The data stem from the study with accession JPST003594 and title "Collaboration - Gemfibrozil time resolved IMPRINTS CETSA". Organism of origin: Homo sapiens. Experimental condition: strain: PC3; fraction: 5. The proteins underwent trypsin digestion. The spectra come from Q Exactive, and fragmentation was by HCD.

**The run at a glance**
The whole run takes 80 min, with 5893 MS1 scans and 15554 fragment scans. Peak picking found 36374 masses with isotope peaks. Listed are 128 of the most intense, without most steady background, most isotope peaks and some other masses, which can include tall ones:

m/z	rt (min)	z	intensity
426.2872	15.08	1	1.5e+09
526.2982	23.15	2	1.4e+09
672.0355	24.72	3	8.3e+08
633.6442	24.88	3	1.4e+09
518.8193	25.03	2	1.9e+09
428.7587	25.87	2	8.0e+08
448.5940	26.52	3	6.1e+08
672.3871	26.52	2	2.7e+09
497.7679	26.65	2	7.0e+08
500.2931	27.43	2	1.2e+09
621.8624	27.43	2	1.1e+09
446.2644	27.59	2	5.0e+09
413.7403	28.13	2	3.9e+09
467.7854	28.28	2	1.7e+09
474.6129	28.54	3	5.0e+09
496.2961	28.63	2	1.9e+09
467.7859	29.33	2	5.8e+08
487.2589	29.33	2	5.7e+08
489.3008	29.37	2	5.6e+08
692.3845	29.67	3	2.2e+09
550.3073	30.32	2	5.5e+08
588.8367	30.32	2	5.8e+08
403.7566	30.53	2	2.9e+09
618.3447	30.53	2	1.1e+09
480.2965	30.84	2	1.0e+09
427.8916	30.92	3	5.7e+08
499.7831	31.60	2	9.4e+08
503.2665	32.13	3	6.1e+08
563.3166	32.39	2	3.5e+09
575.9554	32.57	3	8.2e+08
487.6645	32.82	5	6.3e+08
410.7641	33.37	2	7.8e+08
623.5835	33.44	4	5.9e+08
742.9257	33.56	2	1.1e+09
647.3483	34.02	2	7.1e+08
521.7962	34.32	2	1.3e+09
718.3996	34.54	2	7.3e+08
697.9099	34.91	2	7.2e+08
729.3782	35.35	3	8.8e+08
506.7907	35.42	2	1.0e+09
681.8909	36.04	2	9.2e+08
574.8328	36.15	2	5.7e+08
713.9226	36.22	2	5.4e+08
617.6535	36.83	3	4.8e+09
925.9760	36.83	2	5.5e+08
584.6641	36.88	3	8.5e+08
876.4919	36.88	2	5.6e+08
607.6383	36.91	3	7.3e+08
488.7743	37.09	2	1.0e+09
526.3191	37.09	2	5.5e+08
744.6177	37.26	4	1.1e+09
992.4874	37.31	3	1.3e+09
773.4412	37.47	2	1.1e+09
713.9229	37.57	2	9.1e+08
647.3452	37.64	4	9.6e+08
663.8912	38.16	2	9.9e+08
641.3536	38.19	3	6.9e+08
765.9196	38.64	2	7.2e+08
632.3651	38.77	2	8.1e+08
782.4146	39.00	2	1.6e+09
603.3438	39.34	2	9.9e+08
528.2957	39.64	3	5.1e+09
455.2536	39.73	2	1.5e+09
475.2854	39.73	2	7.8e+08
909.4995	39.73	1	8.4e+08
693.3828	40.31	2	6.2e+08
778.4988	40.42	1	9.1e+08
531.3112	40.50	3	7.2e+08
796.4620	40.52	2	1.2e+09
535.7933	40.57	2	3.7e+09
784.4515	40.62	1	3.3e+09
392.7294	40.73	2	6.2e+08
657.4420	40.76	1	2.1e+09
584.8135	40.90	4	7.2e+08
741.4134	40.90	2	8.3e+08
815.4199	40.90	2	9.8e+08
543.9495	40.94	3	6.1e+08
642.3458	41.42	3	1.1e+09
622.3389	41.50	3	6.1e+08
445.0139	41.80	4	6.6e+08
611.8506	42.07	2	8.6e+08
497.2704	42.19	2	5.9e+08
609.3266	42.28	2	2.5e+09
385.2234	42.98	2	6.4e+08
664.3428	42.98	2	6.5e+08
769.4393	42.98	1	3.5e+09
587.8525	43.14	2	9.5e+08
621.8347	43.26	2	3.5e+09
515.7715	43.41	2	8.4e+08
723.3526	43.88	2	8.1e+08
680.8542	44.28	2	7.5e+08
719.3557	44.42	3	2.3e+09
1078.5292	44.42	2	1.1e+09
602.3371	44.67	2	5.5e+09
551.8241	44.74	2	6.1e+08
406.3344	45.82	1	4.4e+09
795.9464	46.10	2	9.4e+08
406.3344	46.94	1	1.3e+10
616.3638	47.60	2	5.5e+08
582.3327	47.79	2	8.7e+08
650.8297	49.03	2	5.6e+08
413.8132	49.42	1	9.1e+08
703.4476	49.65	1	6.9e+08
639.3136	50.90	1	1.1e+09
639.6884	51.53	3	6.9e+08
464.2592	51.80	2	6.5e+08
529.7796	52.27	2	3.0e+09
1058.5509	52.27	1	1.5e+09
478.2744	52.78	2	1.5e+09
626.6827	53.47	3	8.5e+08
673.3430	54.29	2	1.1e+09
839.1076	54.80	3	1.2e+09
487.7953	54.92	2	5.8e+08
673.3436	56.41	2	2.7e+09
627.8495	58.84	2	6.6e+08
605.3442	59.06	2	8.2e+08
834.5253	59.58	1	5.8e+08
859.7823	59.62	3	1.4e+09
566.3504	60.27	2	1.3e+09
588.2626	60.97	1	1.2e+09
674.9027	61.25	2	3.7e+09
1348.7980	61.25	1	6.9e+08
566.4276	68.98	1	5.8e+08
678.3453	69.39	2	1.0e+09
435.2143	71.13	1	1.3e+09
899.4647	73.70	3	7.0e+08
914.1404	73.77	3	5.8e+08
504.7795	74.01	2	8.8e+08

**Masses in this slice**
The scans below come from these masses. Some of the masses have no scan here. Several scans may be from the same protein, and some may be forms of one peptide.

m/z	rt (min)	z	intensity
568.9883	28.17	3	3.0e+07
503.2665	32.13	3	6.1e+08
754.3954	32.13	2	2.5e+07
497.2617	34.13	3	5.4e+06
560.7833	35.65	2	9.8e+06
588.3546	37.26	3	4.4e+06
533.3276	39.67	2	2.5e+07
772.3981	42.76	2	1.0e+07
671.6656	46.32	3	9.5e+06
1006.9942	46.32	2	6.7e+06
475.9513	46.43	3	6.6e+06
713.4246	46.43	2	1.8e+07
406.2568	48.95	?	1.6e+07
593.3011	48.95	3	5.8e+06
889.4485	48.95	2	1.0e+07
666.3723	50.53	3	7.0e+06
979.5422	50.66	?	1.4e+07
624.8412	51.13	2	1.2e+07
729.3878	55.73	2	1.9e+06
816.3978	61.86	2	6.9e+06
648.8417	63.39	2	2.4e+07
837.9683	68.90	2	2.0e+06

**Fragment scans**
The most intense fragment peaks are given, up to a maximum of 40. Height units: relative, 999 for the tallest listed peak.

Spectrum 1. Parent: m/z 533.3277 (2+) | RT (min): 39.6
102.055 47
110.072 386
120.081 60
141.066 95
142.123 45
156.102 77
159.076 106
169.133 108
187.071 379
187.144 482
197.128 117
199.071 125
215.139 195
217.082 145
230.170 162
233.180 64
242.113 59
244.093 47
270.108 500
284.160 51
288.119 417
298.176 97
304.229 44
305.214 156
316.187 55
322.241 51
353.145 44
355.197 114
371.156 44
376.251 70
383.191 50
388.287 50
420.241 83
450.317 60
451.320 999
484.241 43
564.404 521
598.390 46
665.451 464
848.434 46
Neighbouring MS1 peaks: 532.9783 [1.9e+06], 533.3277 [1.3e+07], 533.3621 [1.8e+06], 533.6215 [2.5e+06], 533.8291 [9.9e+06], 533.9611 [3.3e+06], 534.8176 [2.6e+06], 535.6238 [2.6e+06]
Ions assigned:
a2 159.076
b2 187.071
internal TL-CO 187.144
internal TL-H2O 197.128
internal DT-H2O 199.071
internal TL 215.139
internal DT 217.082
b3-H2O 270.108
b3 288.119
internal TLT-H2O 298.176
intact tag 305.214
internal TLT 316.187
b4-H2O 383.191
y1 451.320
b5-H2O 484.241
y2 564.404
y3 665.451
Top candidate: ADTLTLK(+304.21)
P(correct): 0.98

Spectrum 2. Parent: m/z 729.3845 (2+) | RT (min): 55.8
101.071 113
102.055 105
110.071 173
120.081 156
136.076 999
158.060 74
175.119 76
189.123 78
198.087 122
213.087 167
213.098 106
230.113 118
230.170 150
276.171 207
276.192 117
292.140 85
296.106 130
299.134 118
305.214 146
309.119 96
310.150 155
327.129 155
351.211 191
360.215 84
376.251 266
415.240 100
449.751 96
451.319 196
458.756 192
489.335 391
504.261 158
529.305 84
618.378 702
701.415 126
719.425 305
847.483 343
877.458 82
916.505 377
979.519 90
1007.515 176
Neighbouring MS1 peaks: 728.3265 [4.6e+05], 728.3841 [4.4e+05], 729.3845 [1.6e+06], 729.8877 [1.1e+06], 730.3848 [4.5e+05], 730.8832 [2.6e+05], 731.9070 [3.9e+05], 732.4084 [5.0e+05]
Ions assigned:
Imm-Q 101.071
Imm-E 102.055
Imm-Y 136.076
y2 189.123
internal TQ 230.113
intact tag 305.214
b1 376.251
b2 489.335
b3 618.378
b4-H2O 701.415
b4 719.425
b5 847.483
a6 979.519
b6 1007.515
Top candidate: (+304.21)-AIETQC(+57.02)YVVA
P(correct): 0.99

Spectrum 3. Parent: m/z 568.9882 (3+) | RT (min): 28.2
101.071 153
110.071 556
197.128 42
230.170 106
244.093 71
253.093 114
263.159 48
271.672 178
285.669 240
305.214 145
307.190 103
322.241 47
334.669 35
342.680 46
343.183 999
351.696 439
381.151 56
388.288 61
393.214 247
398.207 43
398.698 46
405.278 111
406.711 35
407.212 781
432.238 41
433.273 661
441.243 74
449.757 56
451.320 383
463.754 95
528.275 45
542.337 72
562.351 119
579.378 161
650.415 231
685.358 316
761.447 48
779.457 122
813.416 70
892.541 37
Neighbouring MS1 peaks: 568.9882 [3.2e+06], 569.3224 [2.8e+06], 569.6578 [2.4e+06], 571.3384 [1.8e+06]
Ions assigned:
Imm-Q 101.071
Imm-H 110.071
internal DQ 244.093
internal HD 253.093
b2^2 285.669
intact tag 305.214
b3-NH3^2 334.669
b3^2 343.183
internal HDQ 381.151
b4-H2O^2 398.207
b4-NH3^2 398.698
a1 405.278
b4^2 407.212
b1 433.273
y1 451.320
b5^2 463.754
b6^2 528.275
a2 542.337
y2-NH3 562.351
y2 579.378
y3 650.415
b3 685.358
y4-H2O 761.447
y4 779.457
b4 813.416
y5 892.541
Top candidate: (+304.21)-QHDQLEAQK(+304.21)
P(correct): 0.99

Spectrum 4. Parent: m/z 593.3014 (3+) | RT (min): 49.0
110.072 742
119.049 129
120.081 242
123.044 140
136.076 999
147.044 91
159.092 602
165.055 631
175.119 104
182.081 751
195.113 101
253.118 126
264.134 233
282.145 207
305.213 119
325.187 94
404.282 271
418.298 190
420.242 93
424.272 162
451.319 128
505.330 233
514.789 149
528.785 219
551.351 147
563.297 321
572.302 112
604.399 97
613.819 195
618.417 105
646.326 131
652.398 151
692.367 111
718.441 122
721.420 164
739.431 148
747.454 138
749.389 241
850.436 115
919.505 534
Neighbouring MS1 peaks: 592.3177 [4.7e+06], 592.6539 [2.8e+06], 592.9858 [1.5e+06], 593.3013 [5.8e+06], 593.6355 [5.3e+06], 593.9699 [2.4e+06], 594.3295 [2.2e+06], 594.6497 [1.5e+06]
Ions assigned:
Imm-H 110.072
Imm-Y 136.076
y1 182.081
internal PP 195.113
y2 253.118
internal PPS-H2O 264.134
internal PPS 282.145
intact tag 305.213
b1 418.298
b2 505.330
b7^2 528.785
b8-H2O^2 563.297
b8^2 572.302
b9-H2O^2 613.819
b3 618.417
b4 747.454
b6 919.505
Top candidate: (+304.21)-LSLEGDHSTPPSAY
P(correct): 0.99

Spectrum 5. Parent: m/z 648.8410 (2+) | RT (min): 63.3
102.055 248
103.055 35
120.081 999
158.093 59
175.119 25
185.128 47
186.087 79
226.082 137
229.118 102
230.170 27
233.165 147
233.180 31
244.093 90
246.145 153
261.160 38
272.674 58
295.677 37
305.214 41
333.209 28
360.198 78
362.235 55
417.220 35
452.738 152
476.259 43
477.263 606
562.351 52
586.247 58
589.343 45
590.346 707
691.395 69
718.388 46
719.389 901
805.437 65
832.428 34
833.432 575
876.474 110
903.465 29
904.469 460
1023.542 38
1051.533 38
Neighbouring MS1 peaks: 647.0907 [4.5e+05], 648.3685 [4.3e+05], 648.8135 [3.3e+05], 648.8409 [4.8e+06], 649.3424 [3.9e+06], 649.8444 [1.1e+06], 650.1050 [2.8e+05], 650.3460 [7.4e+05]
Ions assigned:
Imm-E 102.055
Imm-F 120.081
internal NA-CO 158.093
internal NA 186.087
internal EN-H2O 226.082
y2-NH3 229.118
internal FL-CO 233.165
internal EN 244.093
y2 246.145
internal FL 261.160
intact tag 305.214
b1 362.235
b2 477.263
a3 562.351
b3 590.346
a4 691.395
b4 719.389
a5 805.437
b5 833.432
a6 876.474
b6 904.469
a7 1023.542
b7 1051.533
Top candidate: (+304.21)-GDLENAFLN
P(correct): 0.99

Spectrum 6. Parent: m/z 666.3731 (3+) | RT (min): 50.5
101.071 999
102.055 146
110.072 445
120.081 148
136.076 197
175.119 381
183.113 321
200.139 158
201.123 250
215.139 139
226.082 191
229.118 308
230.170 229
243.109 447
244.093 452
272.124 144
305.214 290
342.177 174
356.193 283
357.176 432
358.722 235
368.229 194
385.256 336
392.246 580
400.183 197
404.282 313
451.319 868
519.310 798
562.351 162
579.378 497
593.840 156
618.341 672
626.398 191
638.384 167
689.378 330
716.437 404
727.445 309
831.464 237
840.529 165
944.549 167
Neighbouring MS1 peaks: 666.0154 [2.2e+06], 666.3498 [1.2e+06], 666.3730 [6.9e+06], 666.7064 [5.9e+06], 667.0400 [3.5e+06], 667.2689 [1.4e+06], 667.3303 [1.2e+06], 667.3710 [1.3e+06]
Ions assigned:
Imm-Q 101.071
Imm-E 102.055
Imm-H 110.072
a2 201.123
b2 229.118
intact tag 305.214
internal QVN 342.177
internal NQL 356.193
b3 357.176
y3^2 358.722
y1 451.319
y2-NH3 562.351
y2 579.378
y7^2 593.840
y3 716.437
y4 831.464
y5 944.549
Top candidate: IDQVNQLLELDHQK(+304.21)
P(correct): 0.99

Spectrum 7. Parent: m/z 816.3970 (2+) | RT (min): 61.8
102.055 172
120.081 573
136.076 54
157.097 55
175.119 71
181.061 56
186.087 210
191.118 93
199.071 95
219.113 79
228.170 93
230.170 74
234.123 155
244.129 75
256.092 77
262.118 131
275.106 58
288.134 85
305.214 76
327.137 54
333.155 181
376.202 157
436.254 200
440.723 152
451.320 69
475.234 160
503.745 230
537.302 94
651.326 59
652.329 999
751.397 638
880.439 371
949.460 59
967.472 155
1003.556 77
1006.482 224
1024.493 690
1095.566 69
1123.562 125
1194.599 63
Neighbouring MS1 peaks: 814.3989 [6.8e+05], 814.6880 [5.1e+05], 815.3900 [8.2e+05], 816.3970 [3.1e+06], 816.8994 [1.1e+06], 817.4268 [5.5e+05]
Ions assigned:
Imm-E 102.055
Imm-F 120.081
internal GV 157.097
internal AN 186.087
internal FA-CO 191.118
internal FA 219.113
internal NF-CO 234.123
internal SGV 244.129
internal NF 262.118
intact tag 305.214
internal ANF 333.155
b1 436.254
b2 537.302
b3 652.329
b4 751.397
b5 880.439
b6-H2O 949.460
b6 967.472
b7-H2O 1006.482
b7 1024.493
a8 1095.566
b8 1123.562
b9 1194.599
Top candidate: (+304.21)-MTDVESGVANFAS
P(correct): 0.99

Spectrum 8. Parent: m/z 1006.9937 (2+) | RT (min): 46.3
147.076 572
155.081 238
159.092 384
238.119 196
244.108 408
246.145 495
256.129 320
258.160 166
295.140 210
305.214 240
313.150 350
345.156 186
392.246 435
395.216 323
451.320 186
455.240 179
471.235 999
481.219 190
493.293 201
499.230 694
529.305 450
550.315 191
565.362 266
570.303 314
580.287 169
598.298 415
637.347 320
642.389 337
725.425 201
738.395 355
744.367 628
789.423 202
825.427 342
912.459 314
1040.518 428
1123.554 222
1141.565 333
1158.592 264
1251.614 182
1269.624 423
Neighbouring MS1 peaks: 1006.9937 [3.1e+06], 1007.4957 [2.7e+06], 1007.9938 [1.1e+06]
Ions assigned:
y1 147.076
internal PG 155.081
Imm-W 159.092
internal PGT-H2O 238.119
internal GW 244.108
y2 246.145
internal PGT 256.129
intact tag 305.214
internal PGTG 313.150
internal TGW 345.156
b1 392.246
y4-H2O 471.235
b2 493.293
internal PGTGW 499.230
b3 550.315
internal PGTGWV 598.298
b4 637.347
b5 738.395
y7 744.367
b6 825.427
b7 912.459
b8 1040.518
b9-H2O 1123.554
b9 1141.565
b10-H2O 1251.614
b10 1269.624
Top candidate: (+304.21)-STGSTSSQTQPGTGWVQ
P(correct): 0.99

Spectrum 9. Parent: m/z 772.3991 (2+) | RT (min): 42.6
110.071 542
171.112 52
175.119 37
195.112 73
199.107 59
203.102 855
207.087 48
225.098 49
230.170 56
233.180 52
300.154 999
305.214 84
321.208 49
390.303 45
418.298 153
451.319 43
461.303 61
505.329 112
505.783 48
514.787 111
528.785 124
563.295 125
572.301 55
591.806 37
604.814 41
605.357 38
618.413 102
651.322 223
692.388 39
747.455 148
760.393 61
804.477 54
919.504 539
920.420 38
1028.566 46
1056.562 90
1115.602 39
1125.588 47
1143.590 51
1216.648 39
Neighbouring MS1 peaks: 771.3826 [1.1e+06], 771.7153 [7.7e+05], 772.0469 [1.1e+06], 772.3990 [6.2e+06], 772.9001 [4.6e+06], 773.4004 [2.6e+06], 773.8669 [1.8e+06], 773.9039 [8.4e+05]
Against scan 4, this peptide measures about 234.10 Da lighter. Recurring here: that scan's b1, b2, b3, b4, b6, b7^2 and b8^2.
Ions assigned:
Imm-H 110.071
internal TP-CO 171.112
internal PP 195.112
internal TP 199.107
y2 203.102
internal HS-H2O 207.087
internal HS 225.098
y3 300.154
intact tag 305.214
a1 390.303
b1 418.298
b2 505.329
b7^2 528.785
b8-H2O^2 563.295
b8^2 572.301
b3 618.413
b4 747.455
b5 804.477
b6 919.504
a7 1028.566
b7 1056.562
a8 1115.602
b8-H2O 1125.588
b8 1143.590
Top candidate: (+304.21)-LSLEGDHSTPPS
P(correct): 0.99

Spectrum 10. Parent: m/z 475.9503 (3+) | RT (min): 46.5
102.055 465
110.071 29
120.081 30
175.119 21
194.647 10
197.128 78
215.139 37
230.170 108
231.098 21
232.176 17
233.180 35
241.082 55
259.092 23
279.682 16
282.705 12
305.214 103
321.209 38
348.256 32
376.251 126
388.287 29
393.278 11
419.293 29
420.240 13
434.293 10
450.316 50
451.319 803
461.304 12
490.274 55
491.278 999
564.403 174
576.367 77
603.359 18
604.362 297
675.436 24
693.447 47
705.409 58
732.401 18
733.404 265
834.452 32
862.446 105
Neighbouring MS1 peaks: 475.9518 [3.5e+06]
Ions assigned:
Imm-E 102.055
internal EE-CO 231.098
internal EE-H2O 241.082
internal EE 259.092
y2^2 282.705
intact tag 305.214
a1 348.256
b1 376.251
y1-NH3 434.293
y1 451.319
b2 491.278
y2 564.403
a3 576.367
b3 604.362
y3-H2O 675.436
y3 693.447
a4 705.409
b4 733.404
a5 834.452
b5 862.446
Top candidate: (+304.21)-ADIEEIK(+304.21)
P(correct): 0.90

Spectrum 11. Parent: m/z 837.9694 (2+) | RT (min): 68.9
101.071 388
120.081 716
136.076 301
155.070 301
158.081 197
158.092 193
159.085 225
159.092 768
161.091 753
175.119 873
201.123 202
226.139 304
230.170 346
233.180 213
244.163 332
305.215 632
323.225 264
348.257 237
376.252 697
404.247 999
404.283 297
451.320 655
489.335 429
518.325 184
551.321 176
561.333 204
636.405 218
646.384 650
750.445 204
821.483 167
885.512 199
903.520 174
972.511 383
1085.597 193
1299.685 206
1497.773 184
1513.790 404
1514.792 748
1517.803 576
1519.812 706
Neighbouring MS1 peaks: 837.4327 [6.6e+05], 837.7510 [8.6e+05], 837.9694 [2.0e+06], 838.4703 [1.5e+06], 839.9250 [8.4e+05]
Ions assigned:
Imm-Q 101.071
Imm-F 120.081
y1-NH3 158.092
y1 175.119
intact tag 305.215
a1 348.257
b1 376.252
b2 489.335
b3 636.405
b4 750.445
b5 821.483
y11 1299.685
Top candidate: (+304.21)-ALFNAQFGSIFR
P(correct): 0.99

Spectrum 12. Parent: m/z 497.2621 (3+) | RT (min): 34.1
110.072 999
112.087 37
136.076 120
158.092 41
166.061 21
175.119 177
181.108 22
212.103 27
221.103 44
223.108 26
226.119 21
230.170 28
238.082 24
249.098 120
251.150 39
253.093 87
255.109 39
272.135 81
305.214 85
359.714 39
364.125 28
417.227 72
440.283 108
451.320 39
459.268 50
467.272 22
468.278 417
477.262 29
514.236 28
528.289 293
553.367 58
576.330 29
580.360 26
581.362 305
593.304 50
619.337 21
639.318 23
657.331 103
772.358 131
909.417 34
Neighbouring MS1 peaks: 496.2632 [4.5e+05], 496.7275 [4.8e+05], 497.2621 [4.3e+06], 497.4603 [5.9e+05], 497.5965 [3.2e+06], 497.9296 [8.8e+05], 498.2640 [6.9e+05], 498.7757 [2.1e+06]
Ions assigned:
Imm-H 110.072
Imm-R-NH3 112.087
Imm-Y 136.076
y1-NH3 158.092
y1 175.119
internal LH 251.150
internal HD 253.093
y2-NH3 272.135
intact tag 305.214
b3^2 359.714
b4^2 417.227
a1 440.283
y4 459.268
b1 468.278
y5 528.289
a2 553.367
b2 581.362
y6-H2O 639.318
y6 657.331
y7 772.358
y8 909.417
Top candidate: (+304.21)-YLHDES(-18.01)GLNR
P(correct): 0.90

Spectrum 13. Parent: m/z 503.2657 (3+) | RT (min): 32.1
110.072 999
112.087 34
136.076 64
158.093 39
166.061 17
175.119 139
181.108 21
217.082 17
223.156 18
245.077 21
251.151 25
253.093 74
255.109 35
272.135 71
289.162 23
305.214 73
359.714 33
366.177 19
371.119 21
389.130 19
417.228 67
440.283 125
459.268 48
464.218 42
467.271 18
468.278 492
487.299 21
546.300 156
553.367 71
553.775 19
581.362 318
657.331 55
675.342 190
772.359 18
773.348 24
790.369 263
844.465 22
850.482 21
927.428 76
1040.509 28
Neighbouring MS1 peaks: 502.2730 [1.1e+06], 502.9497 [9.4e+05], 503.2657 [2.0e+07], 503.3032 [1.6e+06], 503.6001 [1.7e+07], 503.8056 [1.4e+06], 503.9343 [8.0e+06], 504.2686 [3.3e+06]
Against scan 12, the neutral mass is about 18.01 Da heavier. Shared peaks include scan 12's b1, b2, b3^2, b4^2, y1 and y4. Moved by the same mass: scan 12's y5 to 546.300, y6 to 675.342, y7 to 790.369, y8 to 927.428.
Ions assigned:
Imm-H 110.072
Imm-R-NH3 112.087
Imm-Y 136.076
y1-NH3 158.093
y1 175.119
internal ES 217.082
internal LH-CO 223.156
internal DE 245.077
internal LH 251.151
internal HD 253.093
y2-NH3 272.135
y2 289.162
intact tag 305.214
b3^2 359.714
internal LHD 366.177
internal DESG 389.130
b4^2 417.228
a1 440.283
y4 459.268
y8^2 464.218
b1 468.278
y5 546.300
a2 553.367
b7^2 553.775
b2 581.362
y6-H2O 657.331
y6 675.342
y7-H2O 772.359
y7-NH3 773.348
y7 790.369
y8 927.428
y9 1040.509
Top candidate: (+304.21)-YLHDESGLNR
P(correct): 0.99

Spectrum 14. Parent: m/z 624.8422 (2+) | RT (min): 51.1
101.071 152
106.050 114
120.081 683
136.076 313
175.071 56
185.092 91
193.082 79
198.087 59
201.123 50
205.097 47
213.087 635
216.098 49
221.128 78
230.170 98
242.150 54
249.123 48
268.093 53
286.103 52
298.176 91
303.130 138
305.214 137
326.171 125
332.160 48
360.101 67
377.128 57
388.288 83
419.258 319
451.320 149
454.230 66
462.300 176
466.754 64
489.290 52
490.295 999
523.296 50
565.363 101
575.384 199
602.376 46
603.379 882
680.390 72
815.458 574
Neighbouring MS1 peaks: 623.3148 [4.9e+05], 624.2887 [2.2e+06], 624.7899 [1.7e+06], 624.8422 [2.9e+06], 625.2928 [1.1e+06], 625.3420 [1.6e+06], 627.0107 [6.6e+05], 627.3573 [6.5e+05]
Ions assigned:
Imm-Q 101.071
y1 106.050
y2-H2O 175.071
internal PD-CO 185.092
y2 193.082
internal QS-H2O 198.087
internal PD 213.087
internal QS 216.098
internal IQ 242.150
y3-H2O 303.130
intact tag 305.214
internal LPD 326.171
b1 419.258
internal PDIQ 454.230
a2 462.300
b2 490.295
a3 575.384
b3 603.379
b5 815.458
Top candidate: (+304.21)-NALPDIQSS
P(correct): 0.99

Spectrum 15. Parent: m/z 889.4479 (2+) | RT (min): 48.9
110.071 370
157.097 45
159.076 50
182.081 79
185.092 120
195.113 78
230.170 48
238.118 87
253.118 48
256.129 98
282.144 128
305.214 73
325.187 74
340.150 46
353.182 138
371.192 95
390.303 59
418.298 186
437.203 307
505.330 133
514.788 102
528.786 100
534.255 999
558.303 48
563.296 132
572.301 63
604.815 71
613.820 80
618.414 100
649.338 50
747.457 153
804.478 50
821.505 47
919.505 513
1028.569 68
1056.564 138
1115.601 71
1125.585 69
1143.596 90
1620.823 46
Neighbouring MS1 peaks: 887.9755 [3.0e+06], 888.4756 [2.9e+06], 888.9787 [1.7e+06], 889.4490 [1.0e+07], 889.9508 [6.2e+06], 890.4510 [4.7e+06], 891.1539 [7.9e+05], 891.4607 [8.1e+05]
The same neutral mass as scan 4, in a different charge state and at about the same time. Shared peaks include that scan's b2, b3, b4, b6, b7^2, b8^2, y1 and y2.
Ions assigned:
Imm-H 110.071
internal PS-CO 157.097
internal SA 159.076
y1 182.081
internal PS 185.092
internal PP 195.113
internal PSA-H2O 238.118
y2 253.118
internal PSA 256.129
internal PPS 282.144
intact tag 305.214
y3 340.150
internal PPSA 353.182
a1 390.303
b1 418.298
y4 437.203
b2 505.330
b7^2 528.786
y5 534.255
b8-H2O^2 563.296
b8^2 572.301
b9-H2O^2 613.820
b3 618.414
b4 747.457
b5 804.478
b6 919.505
a7 1028.569
b7 1056.564
a8 1115.601
b8-H2O 1125.585
b8 1143.596
Top candidate: (+304.21)-LSLEGDHSTPPSAY
P(correct): 0.99

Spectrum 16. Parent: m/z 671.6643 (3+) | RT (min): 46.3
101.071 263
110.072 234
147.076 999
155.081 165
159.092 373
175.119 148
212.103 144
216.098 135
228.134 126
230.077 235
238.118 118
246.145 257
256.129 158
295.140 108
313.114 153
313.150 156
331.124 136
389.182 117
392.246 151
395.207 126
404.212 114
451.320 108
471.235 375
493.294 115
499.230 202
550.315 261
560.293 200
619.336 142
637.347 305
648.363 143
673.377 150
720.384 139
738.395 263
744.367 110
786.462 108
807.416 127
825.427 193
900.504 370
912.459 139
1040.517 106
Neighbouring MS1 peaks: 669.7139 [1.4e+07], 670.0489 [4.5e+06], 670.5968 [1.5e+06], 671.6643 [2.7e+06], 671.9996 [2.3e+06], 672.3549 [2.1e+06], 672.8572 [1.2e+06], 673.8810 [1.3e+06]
Same neutral mass as scan 8, in a different charge state and at about the same time. Shared peaks include scan 8's b4, b5, b6, b7, b8, y1, y2 and y7.
Ions assigned:
Imm-Q 101.071
y1 147.076
internal PG 155.081
Imm-W 159.092
internal SQ 216.098
y2-H2O 228.134
internal PGT-H2O 238.118
y2 246.145
internal PGT 256.129
internal PGTG 313.150
b1 392.246
y4-H2O 471.235
b2 493.294
internal PGTGW 499.230
b3 550.315
b4-H2O 619.336
b4 637.347
b5-H2O 720.384
b5 738.395
y7 744.367
b6-H2O 807.416
b6 825.427
b7 912.459
b8 1040.517
Top candidate: (+304.21)-STGSTSSQTQPGTGWVQ
P(correct): 0.99

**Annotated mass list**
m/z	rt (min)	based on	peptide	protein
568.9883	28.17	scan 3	(+304.21)-QHDQLEAQK(+304.21)	NUCB2
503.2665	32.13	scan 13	(+304.21)-YLHDESGLNR	SEPTIN2
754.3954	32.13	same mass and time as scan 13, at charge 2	(+304.21)-YLHDESGLNR	SEPTIN2
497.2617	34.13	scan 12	(+304.21)-YLHDES(-18.01)GLNR	SEPTIN2
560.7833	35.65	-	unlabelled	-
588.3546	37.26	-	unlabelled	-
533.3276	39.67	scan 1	ADTLTLK(+304.21)	SEPTIN2
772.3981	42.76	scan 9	(+304.21)-LSLEGDHSTPPS	ANXA2 (or a close relative)
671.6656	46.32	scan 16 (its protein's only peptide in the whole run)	(+304.21)-STGSTSSQTQPGTGWVQ	NECAP2 (rests on one peptide)
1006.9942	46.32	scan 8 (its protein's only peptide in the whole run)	(+304.21)-STGSTSSQTQPGTGWVQ	NECAP2 (rests on one peptide)
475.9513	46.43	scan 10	(+304.21)-ADIEEIK(+304.21)	NUCB2
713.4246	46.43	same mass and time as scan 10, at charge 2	(+304.21)-ADIEEIK(+304.21)	NUCB2
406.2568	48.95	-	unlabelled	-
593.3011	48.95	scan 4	(+304.21)-LSLEGDHSTPPSAY	ANXA2 (or a close relative)
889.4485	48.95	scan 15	(+304.21)-LSLEGDHSTPPSAY	ANXA2 (or a close relative)
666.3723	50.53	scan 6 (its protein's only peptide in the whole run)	IDQVNQLLELDHQK(+304.21)	COPS2 (rests on one peptide)
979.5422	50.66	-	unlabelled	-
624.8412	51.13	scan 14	(+304.21)-NALPDIQSS	PKIB
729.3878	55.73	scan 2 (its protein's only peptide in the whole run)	(+304.21)-AIETQC(+57.02)YVVA	NIT1 (rests on one peptide)
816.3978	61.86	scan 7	(+304.21)-MTDVESGVANFAS	PKIB
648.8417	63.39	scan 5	(+304.21)-GDLENAFLN	ANXA2 (or a close relative)
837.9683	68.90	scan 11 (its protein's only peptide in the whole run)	(+304.21)-ALFNAQFGSIFR	NT5DC2 (rests on one peptide)

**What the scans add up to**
- Scans 1, 12 and 13: 2 peptides of Septin-2 (SEPTIN2, Q15019). These scans cover residues 129-138 and 184-190 of its 361 residues.
- Scans 3 and 10: 2 peptides of Nucleobindin-2 (NUCB2, P80303). These scans cover residues 78-84 and 378-386 of its 420 residues.
- Scans 4, 5, 9 and 15: 3 peptides of Annexin A2 (ANXA2, P07355). These scans cover residues 11-24 and 250-258 of its 339 residues. Each could also come from a close relative.
- Scans 7 and 14: 2 peptides of cAMP-dependent protein kinase inhibitor beta (PKIB, Q9C010). These scans cover residues 8-20 and 28-36 of its 78 residues.